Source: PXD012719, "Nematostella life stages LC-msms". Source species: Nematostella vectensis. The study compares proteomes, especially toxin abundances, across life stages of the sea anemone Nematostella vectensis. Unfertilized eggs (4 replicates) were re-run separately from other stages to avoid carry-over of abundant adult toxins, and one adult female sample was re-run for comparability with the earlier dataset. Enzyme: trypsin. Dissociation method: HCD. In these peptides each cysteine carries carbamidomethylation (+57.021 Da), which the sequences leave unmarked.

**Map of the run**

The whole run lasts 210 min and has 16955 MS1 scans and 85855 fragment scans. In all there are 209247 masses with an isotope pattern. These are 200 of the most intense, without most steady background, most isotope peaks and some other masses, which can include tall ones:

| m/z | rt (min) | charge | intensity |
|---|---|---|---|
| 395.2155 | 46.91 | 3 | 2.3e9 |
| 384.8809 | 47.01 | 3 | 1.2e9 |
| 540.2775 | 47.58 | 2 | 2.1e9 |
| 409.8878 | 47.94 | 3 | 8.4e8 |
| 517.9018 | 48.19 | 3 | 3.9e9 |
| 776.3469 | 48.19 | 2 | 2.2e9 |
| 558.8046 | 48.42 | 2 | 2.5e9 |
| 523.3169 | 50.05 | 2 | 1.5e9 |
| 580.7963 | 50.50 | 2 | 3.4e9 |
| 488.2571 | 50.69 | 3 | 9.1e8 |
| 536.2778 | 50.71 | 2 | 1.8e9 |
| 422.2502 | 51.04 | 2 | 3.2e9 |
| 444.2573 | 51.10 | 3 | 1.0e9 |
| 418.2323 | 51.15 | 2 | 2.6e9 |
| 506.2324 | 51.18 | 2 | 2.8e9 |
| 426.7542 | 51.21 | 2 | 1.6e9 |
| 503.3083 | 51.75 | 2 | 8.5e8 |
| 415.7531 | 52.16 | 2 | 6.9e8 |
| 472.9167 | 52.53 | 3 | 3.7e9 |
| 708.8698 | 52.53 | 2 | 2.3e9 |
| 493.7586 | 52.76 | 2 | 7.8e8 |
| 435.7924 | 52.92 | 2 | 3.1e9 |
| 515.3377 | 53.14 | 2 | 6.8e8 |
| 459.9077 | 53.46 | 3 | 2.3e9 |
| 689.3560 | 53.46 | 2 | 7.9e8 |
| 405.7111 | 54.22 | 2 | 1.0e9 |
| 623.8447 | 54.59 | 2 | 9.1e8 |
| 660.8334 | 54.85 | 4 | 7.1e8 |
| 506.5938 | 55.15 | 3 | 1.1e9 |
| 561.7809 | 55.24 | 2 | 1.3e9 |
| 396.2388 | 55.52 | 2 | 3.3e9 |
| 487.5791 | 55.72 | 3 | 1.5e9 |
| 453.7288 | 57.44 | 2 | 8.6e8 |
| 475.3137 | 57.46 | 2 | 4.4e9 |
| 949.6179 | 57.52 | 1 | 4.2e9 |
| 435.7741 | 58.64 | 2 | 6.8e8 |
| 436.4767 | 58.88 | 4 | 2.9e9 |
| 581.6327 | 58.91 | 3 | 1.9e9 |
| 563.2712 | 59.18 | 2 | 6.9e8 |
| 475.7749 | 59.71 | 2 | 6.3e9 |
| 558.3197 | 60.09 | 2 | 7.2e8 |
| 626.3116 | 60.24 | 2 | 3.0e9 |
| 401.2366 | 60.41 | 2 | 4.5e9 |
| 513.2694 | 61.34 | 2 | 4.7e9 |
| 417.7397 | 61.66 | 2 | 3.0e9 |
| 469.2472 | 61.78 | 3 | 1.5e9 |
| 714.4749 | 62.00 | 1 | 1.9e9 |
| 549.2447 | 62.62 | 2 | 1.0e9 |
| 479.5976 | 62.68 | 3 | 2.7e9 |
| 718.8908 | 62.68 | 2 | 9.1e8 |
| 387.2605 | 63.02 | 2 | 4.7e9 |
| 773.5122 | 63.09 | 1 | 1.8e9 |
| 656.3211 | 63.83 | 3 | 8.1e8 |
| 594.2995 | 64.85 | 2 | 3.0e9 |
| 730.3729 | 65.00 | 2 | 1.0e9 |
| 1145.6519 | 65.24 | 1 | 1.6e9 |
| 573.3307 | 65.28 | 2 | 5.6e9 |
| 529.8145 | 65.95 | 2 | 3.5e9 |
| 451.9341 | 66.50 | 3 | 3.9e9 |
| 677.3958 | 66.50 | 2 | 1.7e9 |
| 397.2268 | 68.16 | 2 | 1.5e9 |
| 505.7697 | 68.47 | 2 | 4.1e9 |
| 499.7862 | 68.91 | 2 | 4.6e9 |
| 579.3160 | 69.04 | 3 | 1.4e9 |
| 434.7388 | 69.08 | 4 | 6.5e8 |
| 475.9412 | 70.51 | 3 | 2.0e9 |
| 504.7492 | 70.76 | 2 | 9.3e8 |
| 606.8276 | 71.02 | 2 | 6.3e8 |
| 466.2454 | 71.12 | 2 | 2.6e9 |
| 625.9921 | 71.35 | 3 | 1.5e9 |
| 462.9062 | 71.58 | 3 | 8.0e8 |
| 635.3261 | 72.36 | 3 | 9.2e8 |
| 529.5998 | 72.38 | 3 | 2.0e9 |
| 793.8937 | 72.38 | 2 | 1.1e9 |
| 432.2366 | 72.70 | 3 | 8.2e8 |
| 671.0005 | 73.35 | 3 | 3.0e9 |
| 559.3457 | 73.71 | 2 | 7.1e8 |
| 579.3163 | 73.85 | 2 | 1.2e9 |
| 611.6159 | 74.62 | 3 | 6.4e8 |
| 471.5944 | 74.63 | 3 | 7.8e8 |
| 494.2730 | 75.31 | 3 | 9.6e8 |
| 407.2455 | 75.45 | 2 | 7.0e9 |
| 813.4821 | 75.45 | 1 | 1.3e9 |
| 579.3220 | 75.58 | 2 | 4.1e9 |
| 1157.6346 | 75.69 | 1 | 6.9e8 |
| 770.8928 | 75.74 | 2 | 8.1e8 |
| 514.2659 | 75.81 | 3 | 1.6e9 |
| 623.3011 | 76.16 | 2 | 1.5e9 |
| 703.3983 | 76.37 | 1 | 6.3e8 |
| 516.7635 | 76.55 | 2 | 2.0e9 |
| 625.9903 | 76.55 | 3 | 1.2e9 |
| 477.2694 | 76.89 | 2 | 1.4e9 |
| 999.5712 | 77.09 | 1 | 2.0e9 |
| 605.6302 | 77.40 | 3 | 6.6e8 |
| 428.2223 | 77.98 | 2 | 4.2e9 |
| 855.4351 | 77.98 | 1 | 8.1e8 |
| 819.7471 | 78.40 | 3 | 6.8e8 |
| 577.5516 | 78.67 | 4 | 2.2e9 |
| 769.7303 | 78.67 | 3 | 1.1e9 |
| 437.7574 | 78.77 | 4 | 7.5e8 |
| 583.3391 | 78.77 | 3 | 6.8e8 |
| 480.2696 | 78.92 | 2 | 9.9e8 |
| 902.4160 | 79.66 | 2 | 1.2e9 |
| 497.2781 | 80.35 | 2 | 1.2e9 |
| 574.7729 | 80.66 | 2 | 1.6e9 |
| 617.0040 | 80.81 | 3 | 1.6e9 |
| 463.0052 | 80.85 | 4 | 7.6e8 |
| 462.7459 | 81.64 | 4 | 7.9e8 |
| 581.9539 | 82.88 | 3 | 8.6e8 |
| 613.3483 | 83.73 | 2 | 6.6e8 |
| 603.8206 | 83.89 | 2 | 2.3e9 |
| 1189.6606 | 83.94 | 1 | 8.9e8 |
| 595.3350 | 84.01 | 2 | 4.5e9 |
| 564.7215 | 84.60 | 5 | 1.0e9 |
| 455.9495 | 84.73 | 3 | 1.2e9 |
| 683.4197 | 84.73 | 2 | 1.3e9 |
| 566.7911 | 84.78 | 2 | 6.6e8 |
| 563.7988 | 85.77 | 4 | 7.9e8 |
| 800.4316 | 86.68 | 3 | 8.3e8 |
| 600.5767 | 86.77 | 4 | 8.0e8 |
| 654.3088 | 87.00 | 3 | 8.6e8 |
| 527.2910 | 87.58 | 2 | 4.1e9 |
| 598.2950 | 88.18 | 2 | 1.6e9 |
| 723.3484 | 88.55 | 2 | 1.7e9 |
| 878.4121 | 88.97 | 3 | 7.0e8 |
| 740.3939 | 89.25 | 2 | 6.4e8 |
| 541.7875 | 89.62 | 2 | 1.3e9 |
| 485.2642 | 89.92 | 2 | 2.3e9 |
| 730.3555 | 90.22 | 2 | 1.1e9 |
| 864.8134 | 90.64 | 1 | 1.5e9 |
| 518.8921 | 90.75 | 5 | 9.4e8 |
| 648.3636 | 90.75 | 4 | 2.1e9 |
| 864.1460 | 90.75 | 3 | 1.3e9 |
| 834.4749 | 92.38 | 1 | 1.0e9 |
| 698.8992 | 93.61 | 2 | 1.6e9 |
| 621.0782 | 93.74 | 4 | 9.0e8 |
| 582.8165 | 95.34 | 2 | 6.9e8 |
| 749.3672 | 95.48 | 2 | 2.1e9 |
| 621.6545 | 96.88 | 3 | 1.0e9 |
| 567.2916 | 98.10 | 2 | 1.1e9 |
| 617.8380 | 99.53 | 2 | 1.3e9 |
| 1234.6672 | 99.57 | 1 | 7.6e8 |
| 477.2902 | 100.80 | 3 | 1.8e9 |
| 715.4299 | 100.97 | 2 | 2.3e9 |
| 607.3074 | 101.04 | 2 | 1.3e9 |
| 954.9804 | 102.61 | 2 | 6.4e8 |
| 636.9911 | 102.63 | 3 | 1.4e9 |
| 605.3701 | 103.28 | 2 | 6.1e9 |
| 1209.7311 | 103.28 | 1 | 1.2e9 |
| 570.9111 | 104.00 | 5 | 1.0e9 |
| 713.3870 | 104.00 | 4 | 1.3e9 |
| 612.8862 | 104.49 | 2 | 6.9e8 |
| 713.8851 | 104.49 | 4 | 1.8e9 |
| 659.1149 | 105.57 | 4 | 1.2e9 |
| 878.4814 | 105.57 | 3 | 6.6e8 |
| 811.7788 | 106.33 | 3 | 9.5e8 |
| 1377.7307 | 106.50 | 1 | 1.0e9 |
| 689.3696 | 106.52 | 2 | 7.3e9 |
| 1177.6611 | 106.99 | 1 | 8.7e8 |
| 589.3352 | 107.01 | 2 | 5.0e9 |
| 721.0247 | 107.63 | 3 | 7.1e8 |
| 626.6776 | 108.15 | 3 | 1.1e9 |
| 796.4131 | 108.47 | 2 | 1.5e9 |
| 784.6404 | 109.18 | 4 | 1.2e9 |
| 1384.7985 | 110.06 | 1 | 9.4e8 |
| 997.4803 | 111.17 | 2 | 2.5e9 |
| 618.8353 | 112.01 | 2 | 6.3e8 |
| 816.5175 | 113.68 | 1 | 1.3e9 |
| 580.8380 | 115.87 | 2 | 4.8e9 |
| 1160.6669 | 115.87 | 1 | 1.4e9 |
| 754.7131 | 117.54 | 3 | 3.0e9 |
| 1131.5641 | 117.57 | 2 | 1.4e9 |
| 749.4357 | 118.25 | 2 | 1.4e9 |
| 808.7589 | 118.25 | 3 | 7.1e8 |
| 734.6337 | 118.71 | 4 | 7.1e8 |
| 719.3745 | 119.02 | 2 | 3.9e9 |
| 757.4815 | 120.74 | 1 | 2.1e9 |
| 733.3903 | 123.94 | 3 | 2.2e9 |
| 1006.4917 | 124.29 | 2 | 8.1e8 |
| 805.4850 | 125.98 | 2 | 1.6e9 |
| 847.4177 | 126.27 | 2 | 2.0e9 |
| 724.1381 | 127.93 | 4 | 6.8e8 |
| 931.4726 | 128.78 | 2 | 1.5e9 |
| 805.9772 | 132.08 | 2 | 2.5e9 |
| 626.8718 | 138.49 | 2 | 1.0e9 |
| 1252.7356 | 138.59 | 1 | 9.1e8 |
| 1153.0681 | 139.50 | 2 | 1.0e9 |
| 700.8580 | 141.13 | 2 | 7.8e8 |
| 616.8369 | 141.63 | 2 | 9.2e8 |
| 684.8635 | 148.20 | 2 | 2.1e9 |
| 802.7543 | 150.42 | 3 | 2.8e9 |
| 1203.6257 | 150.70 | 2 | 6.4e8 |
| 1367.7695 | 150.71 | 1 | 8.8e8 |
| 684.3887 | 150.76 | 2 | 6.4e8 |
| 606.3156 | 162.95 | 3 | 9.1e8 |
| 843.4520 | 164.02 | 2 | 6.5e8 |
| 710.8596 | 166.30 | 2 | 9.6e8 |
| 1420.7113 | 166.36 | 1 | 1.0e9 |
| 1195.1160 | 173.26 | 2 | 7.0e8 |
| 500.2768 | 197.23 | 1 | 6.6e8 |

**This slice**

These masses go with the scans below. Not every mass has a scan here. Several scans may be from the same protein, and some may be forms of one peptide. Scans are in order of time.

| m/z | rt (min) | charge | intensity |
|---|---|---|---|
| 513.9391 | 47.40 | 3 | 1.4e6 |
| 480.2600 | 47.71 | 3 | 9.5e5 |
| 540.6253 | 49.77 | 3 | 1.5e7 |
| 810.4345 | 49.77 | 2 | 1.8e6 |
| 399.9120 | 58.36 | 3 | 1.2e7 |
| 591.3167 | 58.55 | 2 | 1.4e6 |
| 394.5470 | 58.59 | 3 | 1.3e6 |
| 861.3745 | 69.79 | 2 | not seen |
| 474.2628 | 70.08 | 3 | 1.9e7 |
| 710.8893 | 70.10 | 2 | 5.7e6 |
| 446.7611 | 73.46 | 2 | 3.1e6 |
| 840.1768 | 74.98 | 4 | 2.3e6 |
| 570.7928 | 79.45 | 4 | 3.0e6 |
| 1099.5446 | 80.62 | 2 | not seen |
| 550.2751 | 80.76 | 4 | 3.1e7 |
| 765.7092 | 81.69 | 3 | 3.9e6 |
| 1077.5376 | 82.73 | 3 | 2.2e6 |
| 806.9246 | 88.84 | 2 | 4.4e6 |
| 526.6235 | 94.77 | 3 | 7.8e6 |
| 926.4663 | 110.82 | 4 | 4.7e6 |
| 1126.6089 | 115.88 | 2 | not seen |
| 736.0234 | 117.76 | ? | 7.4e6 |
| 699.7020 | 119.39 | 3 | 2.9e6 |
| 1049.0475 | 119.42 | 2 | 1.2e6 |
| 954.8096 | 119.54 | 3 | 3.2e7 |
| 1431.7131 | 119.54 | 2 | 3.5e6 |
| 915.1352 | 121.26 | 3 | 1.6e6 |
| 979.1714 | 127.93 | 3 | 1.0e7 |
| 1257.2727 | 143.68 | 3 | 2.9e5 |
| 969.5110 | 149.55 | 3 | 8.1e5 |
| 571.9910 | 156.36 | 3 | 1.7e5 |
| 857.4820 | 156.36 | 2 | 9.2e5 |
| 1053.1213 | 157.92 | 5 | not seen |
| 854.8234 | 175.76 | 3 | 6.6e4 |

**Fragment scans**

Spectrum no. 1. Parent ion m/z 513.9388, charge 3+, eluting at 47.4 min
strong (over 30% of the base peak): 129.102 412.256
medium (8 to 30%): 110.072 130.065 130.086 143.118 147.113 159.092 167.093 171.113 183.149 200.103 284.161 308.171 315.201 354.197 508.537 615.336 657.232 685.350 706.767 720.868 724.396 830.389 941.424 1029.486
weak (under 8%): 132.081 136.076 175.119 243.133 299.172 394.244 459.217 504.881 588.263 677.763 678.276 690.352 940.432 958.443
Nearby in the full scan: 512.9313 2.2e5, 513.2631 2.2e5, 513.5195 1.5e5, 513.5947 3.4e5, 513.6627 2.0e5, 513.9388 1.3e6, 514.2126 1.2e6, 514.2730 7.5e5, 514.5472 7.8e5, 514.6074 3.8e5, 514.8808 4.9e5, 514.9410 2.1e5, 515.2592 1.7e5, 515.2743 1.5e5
Fragment ions: 412.256 (b4+); 129.102 (y1-H2O+); 143.118 (a2+); 171.113 (b2+); 147.113 (y1+); 315.201 (y3+); 685.350 (y7+); 720.868 (y14++); 130.086 (y1-NH3+); 299.172 (b3+); 394.244 (b4-H2O+)
Possible sequences:
#1 VAQLEEGKSADPPAK - very strong, 99%
Protein: Elongation factor 1-delta (NEMVEDRAFT_v1g219557, A7SYL3)

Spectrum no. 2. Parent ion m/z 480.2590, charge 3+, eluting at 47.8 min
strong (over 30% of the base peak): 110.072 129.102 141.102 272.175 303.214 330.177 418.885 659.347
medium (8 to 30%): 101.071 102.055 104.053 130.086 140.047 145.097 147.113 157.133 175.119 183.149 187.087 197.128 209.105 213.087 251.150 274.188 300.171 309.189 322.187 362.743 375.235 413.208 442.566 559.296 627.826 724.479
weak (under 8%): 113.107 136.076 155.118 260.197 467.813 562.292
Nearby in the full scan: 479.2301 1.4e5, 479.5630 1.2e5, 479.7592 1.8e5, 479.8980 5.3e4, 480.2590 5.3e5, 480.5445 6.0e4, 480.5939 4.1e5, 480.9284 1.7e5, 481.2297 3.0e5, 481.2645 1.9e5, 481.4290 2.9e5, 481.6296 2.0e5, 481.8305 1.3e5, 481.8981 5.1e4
Fragment ions: 110.072 (imm. H); 418.885 (y10+++); 375.235 (y3+); 559.296 (y9++); 175.119 (y1+); 442.566 (y11+++); 102.055 (imm. E); 627.826 (y10++); 309.189 (y5++); 322.187 (b3+); 157.133 (a2+)
Possible sequences:
#1 IAHLEEENKSLR - strong, 90%
Protein: Elongation factor 1-delta (NEMVEDRAFT_v1g219557, A7SYL3)

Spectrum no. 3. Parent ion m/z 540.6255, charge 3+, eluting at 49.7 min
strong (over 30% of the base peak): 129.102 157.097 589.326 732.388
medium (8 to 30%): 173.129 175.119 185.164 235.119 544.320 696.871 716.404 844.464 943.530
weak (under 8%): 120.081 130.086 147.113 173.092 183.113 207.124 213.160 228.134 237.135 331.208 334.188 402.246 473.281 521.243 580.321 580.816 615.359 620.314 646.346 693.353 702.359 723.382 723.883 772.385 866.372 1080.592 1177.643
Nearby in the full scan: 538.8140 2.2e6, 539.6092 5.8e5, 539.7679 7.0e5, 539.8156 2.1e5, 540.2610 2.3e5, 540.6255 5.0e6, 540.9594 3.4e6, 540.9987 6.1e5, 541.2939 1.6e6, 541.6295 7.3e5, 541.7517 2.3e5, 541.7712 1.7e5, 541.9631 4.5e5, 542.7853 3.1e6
Fragment ions: 129.102 (a2+); 589.326 (y12++); 732.388 (y15++); 157.097 (b2+); 844.464 (y9+); 943.530 (y10+); 235.119 (internal-PH); 716.404 (y8+); 544.320 (y6+); 175.119 (y1+); 696.871 (y14++); 723.883 (y15-NH3++); 723.382 (b16++); 615.359 (y7+); 473.281 (y5+); 228.134 (b3+); 646.346 (y13++); 402.246 (y4+); 173.092 (internal-AT); 1080.592 (y11+); 1177.643 (y12+); 237.135 (internal-HV); 331.208 (y3+); 207.124 (internal-PH-CO); 334.188 (internal-PHV); 580.321 (y12-H2O++); 580.816 (y12-NH3++)
Possible sequences:
#1 GVATNPHVQTAAAAGVR - very strong, 99%
Protein: Secretory carrier-associated membrane protein (NEMVEDRAFT_v1g218524, A7SWE3)

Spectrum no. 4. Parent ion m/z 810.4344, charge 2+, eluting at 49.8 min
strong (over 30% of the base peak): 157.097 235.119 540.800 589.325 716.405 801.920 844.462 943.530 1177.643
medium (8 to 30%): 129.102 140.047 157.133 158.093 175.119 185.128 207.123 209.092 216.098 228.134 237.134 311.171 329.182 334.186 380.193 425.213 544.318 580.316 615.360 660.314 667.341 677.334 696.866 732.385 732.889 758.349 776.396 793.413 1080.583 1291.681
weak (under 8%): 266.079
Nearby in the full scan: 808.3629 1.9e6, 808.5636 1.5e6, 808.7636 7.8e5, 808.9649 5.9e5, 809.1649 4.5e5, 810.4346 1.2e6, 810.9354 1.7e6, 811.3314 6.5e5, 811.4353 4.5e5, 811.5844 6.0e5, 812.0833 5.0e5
The same neutral mass as scan 3, at another charge and at about the same time. The peaks in common include that scan's y8+, y9+, y10+, y11+, y12+, y12++, y14++ and y15++.
Fragment ions: 589.325 (y12++); 1177.643 (y12+); 844.462 (y9+); 943.530 (y10+); 235.119 (internal-PH); 801.920 (parent-NH3++); 540.800 (y11++); 157.097 (b2+); 716.405 (y8+); 228.134 (b3+); 1080.583 (y11+); 175.119 (y1+); 129.102 (a2+); 776.396 (b8+); 615.360 (y7+); 677.334 (b7+); 696.866 (y14++); 732.889 (y15++ M+1); 329.182 (b4+); 380.193 (b8-NH3++); 544.318 (y6+); 732.385 (y15++); 237.134 (internal-HV); 660.314 (b7-NH3+); 311.171 (b4-H2O+); 334.186 (internal-PHV); 207.123 (internal-PH-CO); 1291.681 (y13+); 425.213 (b5-H2O+); 580.316 (y12-H2O++); 216.098 (internal-TN); 158.093 (y1-NH3+)
Possible sequences:
#1 GVATNPHVQTAAAAGVR - very strong, 99%
Protein: Secretory carrier-associated membrane protein (NEMVEDRAFT_v1g218524, A7SWE3)

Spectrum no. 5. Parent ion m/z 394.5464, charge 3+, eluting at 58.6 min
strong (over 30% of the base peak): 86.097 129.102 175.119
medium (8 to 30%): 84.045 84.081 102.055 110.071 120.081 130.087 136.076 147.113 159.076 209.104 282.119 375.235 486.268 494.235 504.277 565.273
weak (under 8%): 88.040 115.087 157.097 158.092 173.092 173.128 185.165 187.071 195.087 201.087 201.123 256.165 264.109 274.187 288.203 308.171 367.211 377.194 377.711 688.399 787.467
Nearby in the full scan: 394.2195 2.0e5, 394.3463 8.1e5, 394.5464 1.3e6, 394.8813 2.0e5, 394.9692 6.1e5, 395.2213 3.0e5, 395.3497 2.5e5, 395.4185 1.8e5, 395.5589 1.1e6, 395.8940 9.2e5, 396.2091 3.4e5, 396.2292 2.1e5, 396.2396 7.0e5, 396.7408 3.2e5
Fragment ions: 86.097 (imm. L/I); 175.119 (y1+); 110.071 (imm. H); 375.235 (y3+); 159.076 (a2+); 504.277 (y4+); 102.055 (imm. E); 565.273 (b6+); 84.045 (imm. E-H2O); 209.104 (internal-AH); 486.268 (y4-H2O+); 494.235 (b5+); 88.040 (a1+); 688.399 (y6+); 201.123 (internal-TV); 308.171 (internal-AHV); 787.467 (y7+); 187.071 (b2+); 158.092 (y1-NH3+); 274.187 (y2+); 173.128 (internal-TV-CO)
Possible sequences:
#1 DAAHVALETVR - very strong, 99%
Protein: Macro domain-containing protein (NEMVEDRAFT_v1g35922, A7RJ44)

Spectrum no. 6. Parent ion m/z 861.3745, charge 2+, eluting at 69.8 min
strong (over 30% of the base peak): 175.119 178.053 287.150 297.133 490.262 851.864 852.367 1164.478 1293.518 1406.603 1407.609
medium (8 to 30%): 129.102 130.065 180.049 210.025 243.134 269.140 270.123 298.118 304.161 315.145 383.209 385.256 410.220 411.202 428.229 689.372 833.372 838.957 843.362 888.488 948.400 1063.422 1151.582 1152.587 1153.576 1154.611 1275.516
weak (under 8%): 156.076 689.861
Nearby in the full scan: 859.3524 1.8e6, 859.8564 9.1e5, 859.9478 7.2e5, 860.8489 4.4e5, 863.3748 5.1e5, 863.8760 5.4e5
Fragment ions: 852.367 (parent-NH3++); 1164.478 (y10+); 287.150 (a2+); 851.864 (parent-H2O++); 490.262 (y4+); 175.119 (y1+); 1293.518 (y11+); 297.133 (b2-H2O+); 1407.609 (y12+ M+1); 1406.603 (y12+); 948.400 (y8+); 1063.422 (y9+); 315.145 (b2+); 243.134 (internal-LE); 833.372 (y7+); 411.202 (b3-NH3+); 298.118 (b2-NH3+); 1275.516 (y11-H2O+); 428.229 (b3+); 410.220 (b3-H2O+); 304.161 (y2+)
Possible sequences:
#1 QWLETDDNNDSVER picked at isotope +1 - very strong, 99%
Protein: Macro domain-containing protein (NEMVEDRAFT_v1g35922, A7RJ44)

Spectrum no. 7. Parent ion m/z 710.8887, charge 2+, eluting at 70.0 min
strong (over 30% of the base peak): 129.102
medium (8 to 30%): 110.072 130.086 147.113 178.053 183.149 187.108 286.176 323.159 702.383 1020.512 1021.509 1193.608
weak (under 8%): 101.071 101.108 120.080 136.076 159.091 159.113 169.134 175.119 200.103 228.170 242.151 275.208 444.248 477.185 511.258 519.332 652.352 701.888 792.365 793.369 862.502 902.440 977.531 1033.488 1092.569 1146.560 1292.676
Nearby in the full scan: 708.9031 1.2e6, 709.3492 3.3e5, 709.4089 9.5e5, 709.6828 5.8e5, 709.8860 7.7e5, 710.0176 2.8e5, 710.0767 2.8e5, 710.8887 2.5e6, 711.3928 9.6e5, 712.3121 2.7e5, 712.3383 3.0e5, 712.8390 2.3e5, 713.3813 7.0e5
Fragment ions: 129.102 (y1-H2O+); 1193.608 (y10+); 147.113 (y1+); 702.383 (parent-NH3++); 130.086 (y1-NH3+); 1146.560 (b10+); 1292.676 (y11+); 977.531 (y8+); 228.170 (b2+); 701.888 (parent-H2O++); 275.208 (y2+); 444.248 (b4+); 1092.569 (y9+); 1033.488 (b9+); 862.502 (y7+); 519.332 (y4+); 101.108 (a1+); 902.440 (b8+)
Possible sequences:
#1 KVTDDLTEMLKK - very strong, 99%
Protein: Elongation factor 1-delta (NEMVEDRAFT_v1g219557, A7SYL3)

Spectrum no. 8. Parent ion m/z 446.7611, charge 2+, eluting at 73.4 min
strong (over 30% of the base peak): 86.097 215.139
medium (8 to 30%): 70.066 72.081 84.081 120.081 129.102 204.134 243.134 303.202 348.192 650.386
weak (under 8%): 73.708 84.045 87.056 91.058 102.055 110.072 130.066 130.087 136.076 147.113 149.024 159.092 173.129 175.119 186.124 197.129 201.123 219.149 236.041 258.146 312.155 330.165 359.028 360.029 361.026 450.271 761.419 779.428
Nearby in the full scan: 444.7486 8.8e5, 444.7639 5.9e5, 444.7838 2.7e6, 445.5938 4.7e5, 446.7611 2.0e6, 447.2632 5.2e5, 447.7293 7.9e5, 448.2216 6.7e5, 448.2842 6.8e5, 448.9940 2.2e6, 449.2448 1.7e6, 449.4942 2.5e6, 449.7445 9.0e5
Fragment ions: 86.097 (imm. L/I); 215.139 (a2+); 650.386 (y6+); 243.134 (b2+); 120.081 (imm. F); 129.102 (y1-H2O+); 204.134 (y2+); 72.081 (imm. V); 348.192 (internal-SLF); 303.202 (y3+); 84.081 (imm. K-NH3); 102.055 (imm. E); 147.113 (y1+); 450.271 (y4+); 201.123 (internal-SL); 779.428 (y7+); 84.045 (imm. E-H2O); 130.087 (y1-NH3+); 173.129 (internal-SL-CO); 330.165 (b3+); 312.155 (b3-H2O+); 186.124 (y2-H2O+); 761.419 (y7-H2O+)
Possible sequences:
#1 LESLFVGK - very strong, 99%
Protein: Protein phosphatase 1 regulatory subunit 7 (NEMVEDRAFT_v1g181969, A7RU20)

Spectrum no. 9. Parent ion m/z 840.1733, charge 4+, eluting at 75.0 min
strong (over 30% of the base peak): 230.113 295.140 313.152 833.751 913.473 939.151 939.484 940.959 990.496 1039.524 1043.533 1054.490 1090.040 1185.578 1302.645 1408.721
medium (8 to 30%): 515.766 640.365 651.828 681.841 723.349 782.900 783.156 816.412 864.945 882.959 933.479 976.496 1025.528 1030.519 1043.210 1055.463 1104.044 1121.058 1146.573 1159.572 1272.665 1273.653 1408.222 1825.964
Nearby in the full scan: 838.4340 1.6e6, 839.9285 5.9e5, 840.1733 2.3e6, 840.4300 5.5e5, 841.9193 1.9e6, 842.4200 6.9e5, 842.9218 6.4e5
Fragment ions: 913.473 (y15++); 939.484 (y24+++); 230.113 (b2+); 1043.533 (b19++); 295.140 (internal-QPS-H2O); 313.152 (internal-QPS); 1408.721 (y24++); 1825.964 (y15+); 1159.572 (y9+); 864.945 (y14++); 782.900 (y27++++); 1030.519 (y8+); 1272.665 (y10+); 783.156 (y27++++ M+1); 1104.044 (y18++); 515.766 (y8++); 816.412 (y13++)
Possible sequences:
#1 TQPSQPAVLQTHQ[Deamidated]DPPPYVIENEQENLRK - weak, 60%
#2 TQPSQPAVLQ[Deamidated]THQDPPPYVIENEQENLRK - very weak, 10%
#3 TQPSQ[Deamidated]PAVLQTHQDPPPYVIENEQENLRK - very weak, 10%
#4 TQPSQPAVLQTHQDPPPYVIENEQENLRK picked at isotope +1 - very weak, 5%
#5 other - very weak, 15%
Protein: Secretory carrier-associated membrane protein (NEMVEDRAFT_v1g218524, A7SWE3)

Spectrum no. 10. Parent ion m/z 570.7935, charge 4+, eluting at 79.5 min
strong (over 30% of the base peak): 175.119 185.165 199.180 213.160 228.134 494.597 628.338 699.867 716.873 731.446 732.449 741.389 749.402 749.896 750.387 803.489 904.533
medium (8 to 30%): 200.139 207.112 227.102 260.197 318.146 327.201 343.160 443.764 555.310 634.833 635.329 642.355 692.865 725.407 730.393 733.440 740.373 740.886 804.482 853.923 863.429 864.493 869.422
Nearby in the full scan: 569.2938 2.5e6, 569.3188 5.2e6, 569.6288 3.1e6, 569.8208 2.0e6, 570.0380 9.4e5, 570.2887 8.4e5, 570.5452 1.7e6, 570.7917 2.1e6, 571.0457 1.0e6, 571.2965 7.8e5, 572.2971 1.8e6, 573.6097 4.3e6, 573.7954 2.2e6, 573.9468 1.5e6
Fragment ions: 185.165 (a2+); 741.389 (y13-H2O++ M+1); 213.160 (b2+); 740.886 (y13-H2O++); 555.310 (b5+); 327.201 (b3+); 725.407 (y6+); 343.160 (internal-NLD); 635.329 (b6-NH3+); 853.923 (y15-H2O++); 634.833 (y11++)
Possible sequences:
#1 IVNLDPETEDVDLTHGRIDK picked at isotope +1 - moderate, 80%
#2 other - very weak, 20%
Protein: Protein phosphatase 1 regulatory subunit 7 (NEMVEDRAFT_v1g181969, A7RU20), if the peptide is right

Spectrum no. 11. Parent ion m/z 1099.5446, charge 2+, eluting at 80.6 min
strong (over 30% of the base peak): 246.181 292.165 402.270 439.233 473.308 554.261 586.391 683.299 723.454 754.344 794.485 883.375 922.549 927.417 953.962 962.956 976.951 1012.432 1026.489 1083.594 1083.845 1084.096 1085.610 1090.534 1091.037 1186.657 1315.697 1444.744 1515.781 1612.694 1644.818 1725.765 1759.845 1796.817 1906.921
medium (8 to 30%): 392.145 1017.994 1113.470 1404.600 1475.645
Fragment ions: 473.308 (y5+); 402.270 (y4+); 1091.037 (parent-NH3++); 1186.657 (y11+); 292.165 (b2+); 1315.697 (y12+); 1515.781 (y14+); 1444.744 (y13+); 723.454 (y7+); 953.962 (y17++); 1085.610 (y10+); 976.951 (b17++); 794.485 (y8+); 586.391 (y6+); 1026.489 (b18++); 554.261 (b4+); 1090.534 (parent-H2O++); 246.181 (y2+); 439.233 (b3+); 1906.921 (y17+); 922.549 (y9+); 1012.432 (b8+); 1644.818 (y15+); 883.375 (b7+); 927.417 (b16++); 1759.845 (y16+); 1725.765 (b14+); 683.299 (b5+); 754.344 (b6+); 1612.694 (b13+); 1796.817 (b15+); 1475.645 (b12+); 1017.994 (y18++); 1113.470 (b9+); 392.145 (internal-FDE); 1404.600 (b11+)
Possible sequences:
#1 YKFDEAEETYQAHLAGVVK - very strong, 99%
Protein: Elongation factor 1-delta (NEMVEDRAFT_v1g219557, A7SYL3)

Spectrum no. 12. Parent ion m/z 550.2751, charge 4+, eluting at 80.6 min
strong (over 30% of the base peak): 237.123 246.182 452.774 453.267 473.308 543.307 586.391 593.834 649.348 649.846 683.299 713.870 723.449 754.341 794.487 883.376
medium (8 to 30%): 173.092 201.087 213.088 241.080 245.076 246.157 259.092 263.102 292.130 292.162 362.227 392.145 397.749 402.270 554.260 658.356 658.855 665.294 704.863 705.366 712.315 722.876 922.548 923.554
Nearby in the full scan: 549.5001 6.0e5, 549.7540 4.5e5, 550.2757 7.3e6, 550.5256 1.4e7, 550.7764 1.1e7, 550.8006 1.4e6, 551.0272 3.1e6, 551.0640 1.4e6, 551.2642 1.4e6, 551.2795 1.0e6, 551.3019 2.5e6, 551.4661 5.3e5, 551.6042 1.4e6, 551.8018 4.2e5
Same neutral mass as scan 11, in a different charge state and at about the same time. Recurring here: that scan's b7+, y2+, y4+, y5+, y6+, y7+, y8+ and y9+.
Fragment ions: 593.834 (y11++); 794.487 (y8+); 543.307 (y10++); 586.391 (y6+); 473.308 (y5+); 649.846 (y12-NH3++); 723.449 (y7+); 453.267 (y9-NH3++); 246.182 (y2+); 649.348 (y12-H2O++); 683.299 (b5+); 754.341 (b6+); 713.870 (y13-H2O++); 883.376 (b7+); 201.087 (internal-EA); 658.855 (y12++ M+1); 402.270 (y4+); 292.130 (internal-YQ); 554.260 (b4+); 658.356 (y12++); 392.145 (internal-FDE); 263.102 (internal-FD); 923.554 (y9+ M+1); 922.548 (y9+); 173.092 (internal-EA-CO); 241.080 (internal-EE-H2O); 292.162 (b2+); 245.076 (internal-DE); 722.876 (y13++); 397.749 (y8++); 259.092 (internal-EE); 362.227 (y7++); 665.294 (b5-H2O+)
Possible sequences:
#1 YKFDEAEETYQAHLAGVVK - very strong, 99%
Protein: Elongation factor 1-delta (NEMVEDRAFT_v1g219557, A7SYL3)

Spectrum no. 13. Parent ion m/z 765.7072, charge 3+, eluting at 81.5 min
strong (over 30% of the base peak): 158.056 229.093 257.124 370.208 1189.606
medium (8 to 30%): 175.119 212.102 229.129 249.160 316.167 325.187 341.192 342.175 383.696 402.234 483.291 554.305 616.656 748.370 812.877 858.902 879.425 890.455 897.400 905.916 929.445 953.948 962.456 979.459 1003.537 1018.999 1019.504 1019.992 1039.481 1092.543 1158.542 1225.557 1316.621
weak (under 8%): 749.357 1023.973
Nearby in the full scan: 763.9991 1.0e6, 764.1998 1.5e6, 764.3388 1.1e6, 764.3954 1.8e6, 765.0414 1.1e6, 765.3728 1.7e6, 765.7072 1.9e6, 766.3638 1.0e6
Fragment ions: no ion series assigned
Possible sequences: no reliable match

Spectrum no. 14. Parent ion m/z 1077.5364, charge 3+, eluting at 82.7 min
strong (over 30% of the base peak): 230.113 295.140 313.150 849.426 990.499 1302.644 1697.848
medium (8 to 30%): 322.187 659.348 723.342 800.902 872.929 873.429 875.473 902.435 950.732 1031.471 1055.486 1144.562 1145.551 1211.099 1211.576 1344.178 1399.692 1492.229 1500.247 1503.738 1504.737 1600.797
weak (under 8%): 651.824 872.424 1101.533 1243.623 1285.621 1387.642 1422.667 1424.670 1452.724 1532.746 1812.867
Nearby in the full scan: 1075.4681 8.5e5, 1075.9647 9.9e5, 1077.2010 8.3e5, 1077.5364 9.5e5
Fragment ions: 1697.848 (y14+); 230.113 (b2+); 849.426 (y14++); 295.140 (internal-QPS-H2O); 313.150 (internal-QPS); 1344.178 (y23++); 1500.247 (y26++); 800.902 (y13++); 902.435 (y7+); 1031.471 (y8+); 1144.562 (y9+); 1504.737 (y12+ M+1); 1145.551 (y19-NH3++); 1503.738 (y12+); 1600.797 (y13+); 659.348 (y5+); 1399.692 (b13-NH3+); 1285.621 (b23++); 1812.867 (y15+); 1243.623 (y10+)
Possible sequences:
#1 TQPSQPAVLQTHQDPPPYVIENEQENLR picked at isotope +2 - strong, 90%
Protein: Secretory carrier-associated membrane protein (NEMVEDRAFT_v1g218524, A7SWE3)

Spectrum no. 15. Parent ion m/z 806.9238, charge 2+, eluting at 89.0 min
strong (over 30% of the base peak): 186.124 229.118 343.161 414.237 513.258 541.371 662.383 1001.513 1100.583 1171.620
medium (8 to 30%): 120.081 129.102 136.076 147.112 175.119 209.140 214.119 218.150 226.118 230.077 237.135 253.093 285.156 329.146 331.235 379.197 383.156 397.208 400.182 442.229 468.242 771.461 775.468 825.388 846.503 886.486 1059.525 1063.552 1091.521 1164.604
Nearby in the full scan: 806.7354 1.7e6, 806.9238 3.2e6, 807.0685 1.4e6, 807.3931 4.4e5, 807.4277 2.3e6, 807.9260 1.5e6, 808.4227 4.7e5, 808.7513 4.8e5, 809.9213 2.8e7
Fragment ions: 1171.620 (y11+); 343.161 (b3+); 1001.513 (y9+); 541.371 (y5+); 1100.583 (y10+); 414.237 (a4+); 186.124 (internal-NV-CO); 229.118 (b2+); 442.229 (b4+); 214.119 (internal-NV); 400.182 (internal-DNVA); 771.461 (y7+); 329.146 (internal-DNV); 218.150 (y2+); 886.486 (y8+); 129.102 (y1-H2O+); 230.077 (internal-DN); 147.112 (y1+); 285.156 (internal-NVA); 331.235 (y3+)
Possible sequences:
#1 LDNVAVDDTEPLLAK - very strong, 99%
Protein: Uncharacterized protein (NEMVEDRAFT_v1g236584, A7RRY6)

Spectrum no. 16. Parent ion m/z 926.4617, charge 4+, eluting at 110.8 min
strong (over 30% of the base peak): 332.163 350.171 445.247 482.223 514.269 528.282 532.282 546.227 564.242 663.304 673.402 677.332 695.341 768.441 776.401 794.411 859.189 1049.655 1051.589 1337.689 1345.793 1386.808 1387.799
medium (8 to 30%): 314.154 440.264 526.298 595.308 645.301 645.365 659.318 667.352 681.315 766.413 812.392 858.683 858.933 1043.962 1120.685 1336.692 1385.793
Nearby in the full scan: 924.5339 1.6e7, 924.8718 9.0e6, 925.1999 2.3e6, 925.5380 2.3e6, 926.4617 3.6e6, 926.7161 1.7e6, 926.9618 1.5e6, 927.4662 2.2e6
Fragment ions: 1049.655 (y9+); 673.402 (y12++); 1345.793 (y12+); 859.189 (y30++++ M+2); 858.933 (y30++++ M+1); 858.683 (y30++++); 1120.685 (y10+)
Possible sequences:
#1 GDVPATFIHEDDKCIAMDDINPQAPVHFLVIPK - weak, 60%
#2 other - weak, 40%
Protein: HIT domain-containing protein (NEMVEDRAFT_v1g162262, A7RSL2), if the peptide is right

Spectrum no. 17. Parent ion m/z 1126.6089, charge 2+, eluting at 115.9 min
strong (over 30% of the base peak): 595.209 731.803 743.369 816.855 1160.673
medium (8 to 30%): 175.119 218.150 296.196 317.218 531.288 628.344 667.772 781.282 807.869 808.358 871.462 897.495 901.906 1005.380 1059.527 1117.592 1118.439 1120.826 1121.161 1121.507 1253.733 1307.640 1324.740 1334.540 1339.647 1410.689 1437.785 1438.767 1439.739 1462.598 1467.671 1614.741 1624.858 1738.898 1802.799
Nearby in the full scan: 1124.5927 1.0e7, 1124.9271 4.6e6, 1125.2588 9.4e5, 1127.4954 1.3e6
Fragment ions: 1438.767 (y13+); 897.495 (y8+); 218.150 (y2+); 1117.592 (parent-NH3++); 317.218 (y3+); 296.196 (b3-H2O+); 1738.898 (y15+); 1624.858 (y14+)
Possible sequences:
#1 LSLAQNWN[Deamidated]AELLGHCLLVAK picked at isotope +1 - weak, 45%
#2 LSLAQNWNAELLGHCLLVAK picked at isotope +2 - very weak, 35%
#3 other - very weak, 20%
Protein: HIT domain-containing protein (NEMVEDRAFT_v1g162262, A7RSL2)

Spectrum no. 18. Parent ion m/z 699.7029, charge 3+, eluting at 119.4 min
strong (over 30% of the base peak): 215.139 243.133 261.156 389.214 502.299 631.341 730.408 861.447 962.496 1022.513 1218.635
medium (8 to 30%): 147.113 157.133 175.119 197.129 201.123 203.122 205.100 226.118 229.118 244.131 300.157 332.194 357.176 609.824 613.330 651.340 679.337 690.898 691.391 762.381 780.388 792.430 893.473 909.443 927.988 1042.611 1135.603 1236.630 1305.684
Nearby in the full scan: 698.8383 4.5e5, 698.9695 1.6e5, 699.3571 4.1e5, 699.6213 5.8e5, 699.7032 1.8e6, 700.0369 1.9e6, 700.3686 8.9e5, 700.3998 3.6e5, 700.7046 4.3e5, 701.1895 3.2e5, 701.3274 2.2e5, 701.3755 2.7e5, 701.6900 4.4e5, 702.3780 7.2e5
Fragment ions: 730.408 (y7+); 215.139 (a2+); 631.341 (y6+); 502.299 (y5+); 389.214 (y4+); 861.447 (y8+); 1022.513 (b9+); 261.156 (y2+); 962.496 (y9+); 243.133 (b2+); 1218.635 (b11-H2O+); 679.337 (b6+); 1236.630 (b11+); 1135.603 (b10+); 927.988 (y17++); 609.824 (b11-H2O++); 893.473 (b8+); 1305.684 (y12+); 332.194 (y3+); 792.430 (b7+); 613.330 (y6-H2O+); 229.118 (internal-VE); 147.113 (y1+); 244.131 (y2-NH3+); 201.123 (internal-VE-CO); 300.157 (b3+)
Possible sequences:
#1 IEGLEHLTELTMVELGANK - very strong, 99%
Protein: Protein phosphatase 1 regulatory subunit 7 (NEMVEDRAFT_v1g181969, A7RU20)

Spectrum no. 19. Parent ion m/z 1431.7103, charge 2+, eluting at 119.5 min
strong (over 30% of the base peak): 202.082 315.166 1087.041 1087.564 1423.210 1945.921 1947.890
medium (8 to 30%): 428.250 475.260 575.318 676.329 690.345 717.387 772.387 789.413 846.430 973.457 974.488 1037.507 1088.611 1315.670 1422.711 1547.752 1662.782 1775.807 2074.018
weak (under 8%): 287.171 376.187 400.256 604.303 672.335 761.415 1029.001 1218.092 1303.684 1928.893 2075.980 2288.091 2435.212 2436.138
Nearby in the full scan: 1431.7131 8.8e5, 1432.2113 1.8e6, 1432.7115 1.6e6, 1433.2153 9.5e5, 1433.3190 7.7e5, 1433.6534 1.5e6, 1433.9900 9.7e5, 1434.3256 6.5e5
Fragment ions: 1945.921 (y16+); 315.166 (b3+); 1087.041 (y18++); 1423.210 (parent-H2O++ M+1); 202.082 (b2+); 789.413 (b7+); 428.250 (b4+); 1547.752 (y13+); 690.345 (b6+); 475.260 (y4+); 1037.507 (y17++); 973.457 (y16++); 2074.018 (y17+); 717.387 (y6+); 1422.711 (parent-H2O++); 1315.670 (b11+); 772.387 (b7-NH3+); 846.430 (y7+); 1775.807 (b15+); 1662.782 (y14+); 575.318 (b5+); 376.187 (internal-IFD); 1928.893 (y16-NH3+); 1303.684 (y11+); 287.171 (a3+); 761.415 (a7+); 1218.092 (y20++); 604.303 (y5+); 672.335 (b6-H2O+); 2288.091 (y19+); 400.256 (a4+); 1029.001 (y17-NH3++)
Possible sequences:
#1 SNIIFDVKPWDDETDLKELENSVR - very strong, 99%
Protein: Elongation factor 1-delta (NEMVEDRAFT_v1g219557, A7SYL3)

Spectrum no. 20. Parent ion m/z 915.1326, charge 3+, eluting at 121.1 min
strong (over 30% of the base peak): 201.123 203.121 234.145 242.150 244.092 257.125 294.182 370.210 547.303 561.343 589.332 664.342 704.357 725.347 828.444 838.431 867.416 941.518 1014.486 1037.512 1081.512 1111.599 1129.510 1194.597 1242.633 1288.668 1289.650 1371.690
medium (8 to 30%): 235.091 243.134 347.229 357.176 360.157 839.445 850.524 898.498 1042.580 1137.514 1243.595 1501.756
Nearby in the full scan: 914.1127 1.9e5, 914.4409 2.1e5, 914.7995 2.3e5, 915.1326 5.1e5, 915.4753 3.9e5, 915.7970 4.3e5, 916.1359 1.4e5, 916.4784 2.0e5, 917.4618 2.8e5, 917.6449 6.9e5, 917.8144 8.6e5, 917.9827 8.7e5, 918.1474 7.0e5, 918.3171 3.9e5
Fragment ions: 1129.510 (y9+); 867.416 (y7+); 704.357 (y6+); 1289.650 (b22-H2O++); 234.145 (y2+); 1014.486 (y8+); 941.518 (b8+); 1371.690 (parent++); 828.444 (b7+); 1111.599 (b10-H2O+); 589.332 (y5+); 1042.580 (b9+); 347.229 (y3+); 357.176 (internal-LEN)
Possible sequences:
#1 KLENLETLTSLEELDFYDNQISK picked at isotope +1 - strong, 90%
Protein: Protein phosphatase 1 regulatory subunit 7 (NEMVEDRAFT_v1g181969, A7RU20)

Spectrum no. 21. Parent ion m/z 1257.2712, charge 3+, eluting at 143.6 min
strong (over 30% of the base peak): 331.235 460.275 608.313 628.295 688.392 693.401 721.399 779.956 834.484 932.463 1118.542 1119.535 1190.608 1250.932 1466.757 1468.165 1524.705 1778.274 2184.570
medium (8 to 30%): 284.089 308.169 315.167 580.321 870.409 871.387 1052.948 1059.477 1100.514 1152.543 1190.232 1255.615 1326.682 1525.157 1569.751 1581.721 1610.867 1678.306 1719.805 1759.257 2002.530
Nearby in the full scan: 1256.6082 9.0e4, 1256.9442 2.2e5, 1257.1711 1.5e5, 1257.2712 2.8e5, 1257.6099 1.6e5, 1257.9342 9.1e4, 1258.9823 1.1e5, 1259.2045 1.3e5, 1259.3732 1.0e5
Fragment ions: 608.313 (b6+); 1524.705 (y24++); 1250.932 (parent-H2O+++); 834.484 (b8+); 1468.165 (y23++); 628.295 (y10++); 721.399 (b7+); 460.275 (y4+); 688.392 (y6+); 1118.542 (y9+); 693.401 (a7+); 331.235 (y3+); 1466.757 (b13+); 932.463 (y8+); 1678.306 (y27++); 1190.232 (y29+++); 315.167 (b3+); 1719.805 (b28++); 870.409 (y14++); 1255.615 (y10+); 580.321 (a6+); 1100.514 (y9-H2O+)
Possible sequences:
#1 ISNVGHLLNLEEFWFN[Deamidated]DNQLEHWEDLDELAK picked at isotope +1 - moderate, 65%
#2 ISNVGHLLNLEEFWFNDN[Deamidated]QLEHWEDLDELAK picked at isotope +1 - very weak, 15%
#3 other - very weak, 20%
Protein: Protein phosphatase 1 regulatory subunit 7 (NEMVEDRAFT_v1g181969, A7RU20), if the peptide is right

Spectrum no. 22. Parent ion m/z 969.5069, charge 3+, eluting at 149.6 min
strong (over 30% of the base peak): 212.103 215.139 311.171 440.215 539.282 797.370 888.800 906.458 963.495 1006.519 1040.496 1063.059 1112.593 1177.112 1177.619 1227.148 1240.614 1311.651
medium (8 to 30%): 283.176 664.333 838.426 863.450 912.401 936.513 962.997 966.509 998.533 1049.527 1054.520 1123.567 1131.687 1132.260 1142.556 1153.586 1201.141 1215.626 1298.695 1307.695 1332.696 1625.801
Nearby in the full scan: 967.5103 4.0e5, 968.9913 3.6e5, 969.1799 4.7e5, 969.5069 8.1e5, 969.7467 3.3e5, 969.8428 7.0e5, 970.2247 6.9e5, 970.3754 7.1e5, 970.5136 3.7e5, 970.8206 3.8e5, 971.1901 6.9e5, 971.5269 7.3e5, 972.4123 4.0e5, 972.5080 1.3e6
Fragment ions: 212.103 (internal-PN); 1006.519 (y18++); 1177.619 (y21++ M+1); 1063.059 (y19++); 440.215 (internal-PNVE); 311.171 (internal-PNV); 1177.112 (y21++); 1112.593 (y20++); 1311.651 (y11+); 539.282 (internal-PNVEV); 963.495 (parent-NH3+++); 906.458 (y16++); 215.139 (a2+); 1240.614 (y10+); 797.370 (y6+); 1040.496 (y8+); 912.401 (y7+); 962.997 (y17++); 664.333 (b6-H2O+); 1153.586 (y9+); 1625.801 (y14+)
Possible sequences:
#1 ELPNVEVLSLSVNSIASLKDFAFCPR picked at isotope +1 - strong, 90%
#2 ELPN[Deamidated]VEVLSLSVNSIASLKDFAFCPR - very weak, 5%
Protein: Uncharacterized protein (NEMVEDRAFT_v1g236584, A7RRY6)

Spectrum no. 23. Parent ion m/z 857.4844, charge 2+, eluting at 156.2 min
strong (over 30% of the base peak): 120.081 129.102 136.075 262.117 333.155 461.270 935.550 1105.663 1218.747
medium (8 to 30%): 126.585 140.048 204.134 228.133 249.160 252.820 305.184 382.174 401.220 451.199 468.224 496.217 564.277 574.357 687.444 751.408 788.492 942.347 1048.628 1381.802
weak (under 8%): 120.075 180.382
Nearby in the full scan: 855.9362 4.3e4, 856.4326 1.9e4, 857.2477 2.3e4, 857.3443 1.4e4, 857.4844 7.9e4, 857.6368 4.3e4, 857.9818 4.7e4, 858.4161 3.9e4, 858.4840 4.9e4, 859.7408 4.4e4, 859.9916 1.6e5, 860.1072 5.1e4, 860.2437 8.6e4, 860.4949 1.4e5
Fragment ions: 120.081 (imm. F); 1105.663 (y11+); 1218.747 (y12+); 333.155 (b4+); 461.270 (y5+); 262.117 (b3+); 935.550 (y9+); 136.075 (imm. Y); 129.102 (y1-H2O+); 574.357 (y6+); 468.224 (a5+); 1381.802 (y13+); 305.184 (y3+); 788.492 (y8+); 1048.628 (y10+); 496.217 (b5+); 382.174 (internal-FAY); 687.444 (y7+); 204.134 (y2+)
Possible sequences:
#1 GGFAYLGLFTLLGVTGK - very strong, 99%
Protein: Glutathione S-transferase 3, mitochondrial (NEMVEDRAFT_v1g240887, A7RV33)

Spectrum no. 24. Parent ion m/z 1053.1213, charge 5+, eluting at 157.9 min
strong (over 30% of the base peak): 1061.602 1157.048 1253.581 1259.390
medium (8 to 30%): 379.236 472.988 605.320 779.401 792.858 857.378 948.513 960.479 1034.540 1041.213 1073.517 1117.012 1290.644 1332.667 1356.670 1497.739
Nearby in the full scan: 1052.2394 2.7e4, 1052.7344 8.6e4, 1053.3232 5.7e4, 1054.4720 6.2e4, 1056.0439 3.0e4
Fragment ions: no ion series assigned
Possible sequences: none found

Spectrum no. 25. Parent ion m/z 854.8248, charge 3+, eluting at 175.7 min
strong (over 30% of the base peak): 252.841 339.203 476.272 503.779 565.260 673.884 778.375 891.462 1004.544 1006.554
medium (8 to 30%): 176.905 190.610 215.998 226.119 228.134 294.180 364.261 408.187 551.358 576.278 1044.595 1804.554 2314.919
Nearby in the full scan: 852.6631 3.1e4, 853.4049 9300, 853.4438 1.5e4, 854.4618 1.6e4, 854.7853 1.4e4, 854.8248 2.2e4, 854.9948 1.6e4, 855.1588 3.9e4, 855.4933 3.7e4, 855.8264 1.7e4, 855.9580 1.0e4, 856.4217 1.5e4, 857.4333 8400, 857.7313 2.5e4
Fragment ions: 891.462 (y8+); 1004.544 (y9+); 778.375 (y7+); 339.203 (internal-PQL); 1006.554 (y18++); 551.358 (b5+)
Possible sequences:
#1 LVPQLPTLENLLNILIMNSGIEK - weak, 60%
#2 other - weak, 40%
Protein: Ras-related GTP-binding protein (NEMVEDRAFT_v1g170833, A7SI02), if the peptide is right

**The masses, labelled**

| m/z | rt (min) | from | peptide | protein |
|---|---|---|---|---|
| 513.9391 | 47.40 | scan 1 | VAQLEEGKSADPPAK | Elongation factor 1-delta (A7SYL3) |
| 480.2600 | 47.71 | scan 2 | IAHLEEENKSLR | Elongation factor 1-delta (A7SYL3) |
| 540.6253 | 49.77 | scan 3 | GVATNPHVQTAAAAGVR | Secretory carrier-associated membrane protein (A7SWE3) |
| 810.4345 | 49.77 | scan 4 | GVATNPHVQTAAAAGVR | Secretory carrier-associated membrane protein (A7SWE3) |
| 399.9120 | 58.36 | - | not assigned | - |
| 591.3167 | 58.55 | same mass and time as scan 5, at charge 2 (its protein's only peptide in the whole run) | DAAHVALETVR | Macro domain-containing protein (A7RJ44) (rests on one peptide) |
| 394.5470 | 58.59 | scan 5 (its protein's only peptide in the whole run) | DAAHVALETVR | Macro domain-containing protein (A7RJ44) (rests on one peptide) |
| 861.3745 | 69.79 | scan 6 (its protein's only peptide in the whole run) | QWLETDDNNDSVER picked at isotope +1 | Macro domain-containing protein (A7RJ44) (rests on one peptide) |
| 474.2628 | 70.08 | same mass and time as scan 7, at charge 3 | KVTDDLTEMLKK | Elongation factor 1-delta (A7SYL3) |
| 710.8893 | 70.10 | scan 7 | KVTDDLTEMLKK | Elongation factor 1-delta (A7SYL3) |
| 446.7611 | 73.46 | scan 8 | LESLFVGK | Protein phosphatase 1 regulatory subunit 7 (A7RU20) |
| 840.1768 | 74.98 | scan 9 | TQPSQPAVLQTHQ[Deamidated]DPPPYVIENEQENLRK (modification uncertain) | Secretory carrier-associated membrane protein (A7SWE3) |
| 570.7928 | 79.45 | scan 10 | IVNLDPETEDVDLTHGRIDK picked at isotope +1 (uncertain) | Protein phosphatase 1 regulatory subunit 7 (A7RU20), if the peptide is right |
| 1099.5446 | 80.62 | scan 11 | YKFDEAEETYQAHLAGVVK | Elongation factor 1-delta (A7SYL3) |
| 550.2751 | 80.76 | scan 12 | YKFDEAEETYQAHLAGVVK | Elongation factor 1-delta (A7SYL3) |
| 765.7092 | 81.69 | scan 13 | not assigned | - |
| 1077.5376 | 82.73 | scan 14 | TQPSQPAVLQTHQDPPPYVIENEQENLR picked at isotope +2 | Secretory carrier-associated membrane protein (A7SWE3) |
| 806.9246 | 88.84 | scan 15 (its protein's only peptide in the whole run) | LDNVAVDDTEPLLAK | Uncharacterized protein (A7RRY6) (rests on one peptide) |
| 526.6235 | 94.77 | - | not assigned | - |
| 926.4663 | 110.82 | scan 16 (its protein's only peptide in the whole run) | GDVPATFIHEDDKCIAMDDINPQAPVHFLVIPK (uncertain) | HIT domain-containing protein (A7RSL2), if the peptide is right (rests on one peptide) |
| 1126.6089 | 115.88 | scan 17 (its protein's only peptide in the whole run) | LSLAQNWN[Deamidated]AELLGHCLLVAK picked at isotope +1 (uncertain) | HIT domain-containing protein (A7RSL2) (rests on one peptide) |
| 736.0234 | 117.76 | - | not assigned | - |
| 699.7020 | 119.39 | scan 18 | IEGLEHLTELTMVELGANK | Protein phosphatase 1 regulatory subunit 7 (A7RU20) |
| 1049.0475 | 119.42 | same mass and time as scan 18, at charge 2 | IEGLEHLTELTMVELGANK | Protein phosphatase 1 regulatory subunit 7 (A7RU20) |
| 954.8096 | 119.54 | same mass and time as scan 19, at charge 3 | SNIIFDVKPWDDETDLKELENSVR | Elongation factor 1-delta (A7SYL3) |
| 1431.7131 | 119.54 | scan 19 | SNIIFDVKPWDDETDLKELENSVR | Elongation factor 1-delta (A7SYL3) |
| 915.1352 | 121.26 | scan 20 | KLENLETLTSLEELDFYDNQISK picked at isotope +1 | Protein phosphatase 1 regulatory subunit 7 (A7RU20) |
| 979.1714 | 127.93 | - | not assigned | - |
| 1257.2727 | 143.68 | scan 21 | ISNVGHLLNLEEFWFN[Deamidated]DNQLEHWEDLDELAK picked at isotope +1 (uncertain) | Protein phosphatase 1 regulatory subunit 7 (A7RU20), if the peptide is right |
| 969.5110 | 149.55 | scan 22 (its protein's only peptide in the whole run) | ELPNVEVLSLSVNSIASLKDFAFCPR picked at isotope +1 | Uncharacterized protein (A7RRY6) (rests on one peptide) |
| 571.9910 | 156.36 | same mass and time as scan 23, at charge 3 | GGFAYLGLFTLLGVTGK | Glutathione S-transferase 3, mitochondrial (A7RV33) |
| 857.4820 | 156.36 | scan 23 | GGFAYLGLFTLLGVTGK | Glutathione S-transferase 3, mitochondrial (A7RV33) |
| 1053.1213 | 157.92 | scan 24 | not assigned | - |
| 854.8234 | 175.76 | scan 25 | LVPQLPTLENLLNILIMNSGIEK (uncertain) | Ras-related GTP-binding protein (A7SI02), if the peptide is right |

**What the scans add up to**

- Scans 1, 2, 7, 11, 12 and 19: 5 peptides of Elongation factor 1-delta (NEMVEDRAFT_v1g219557, A7SYL3). These scans cover residues 10-28, 79-102, 107-121 and 179-202 of its 264 residues.
- Scans 3, 4, 9 and 14: 3 peptides of Secretory carrier-associated membrane protein (NEMVEDRAFT_v1g218524, A7SWE3). These scans cover residues 68-96 and 319-335 of its 341 residues.
- Scans 5 and 6: 2 peptides of Macro domain-containing protein (NEMVEDRAFT_v1g35922, A7RJ44). These scans cover residues 127-151 of its 183 residues.
- Scans 8, 18 and 20: 3 peptides of Protein phosphatase 1 regulatory subunit 7 (NEMVEDRAFT_v1g181969, A7RU20). These scans cover residues 63-85, 130-148 and 161-168 of its 310 residues. Scans 10 and 21 may belong here too.
- Scans 15 and 22: 2 peptides of Uncharacterized protein (NEMVEDRAFT_v1g236584, A7RRY6). These scans cover residues 39-64 and 120-134 of its 302 residues.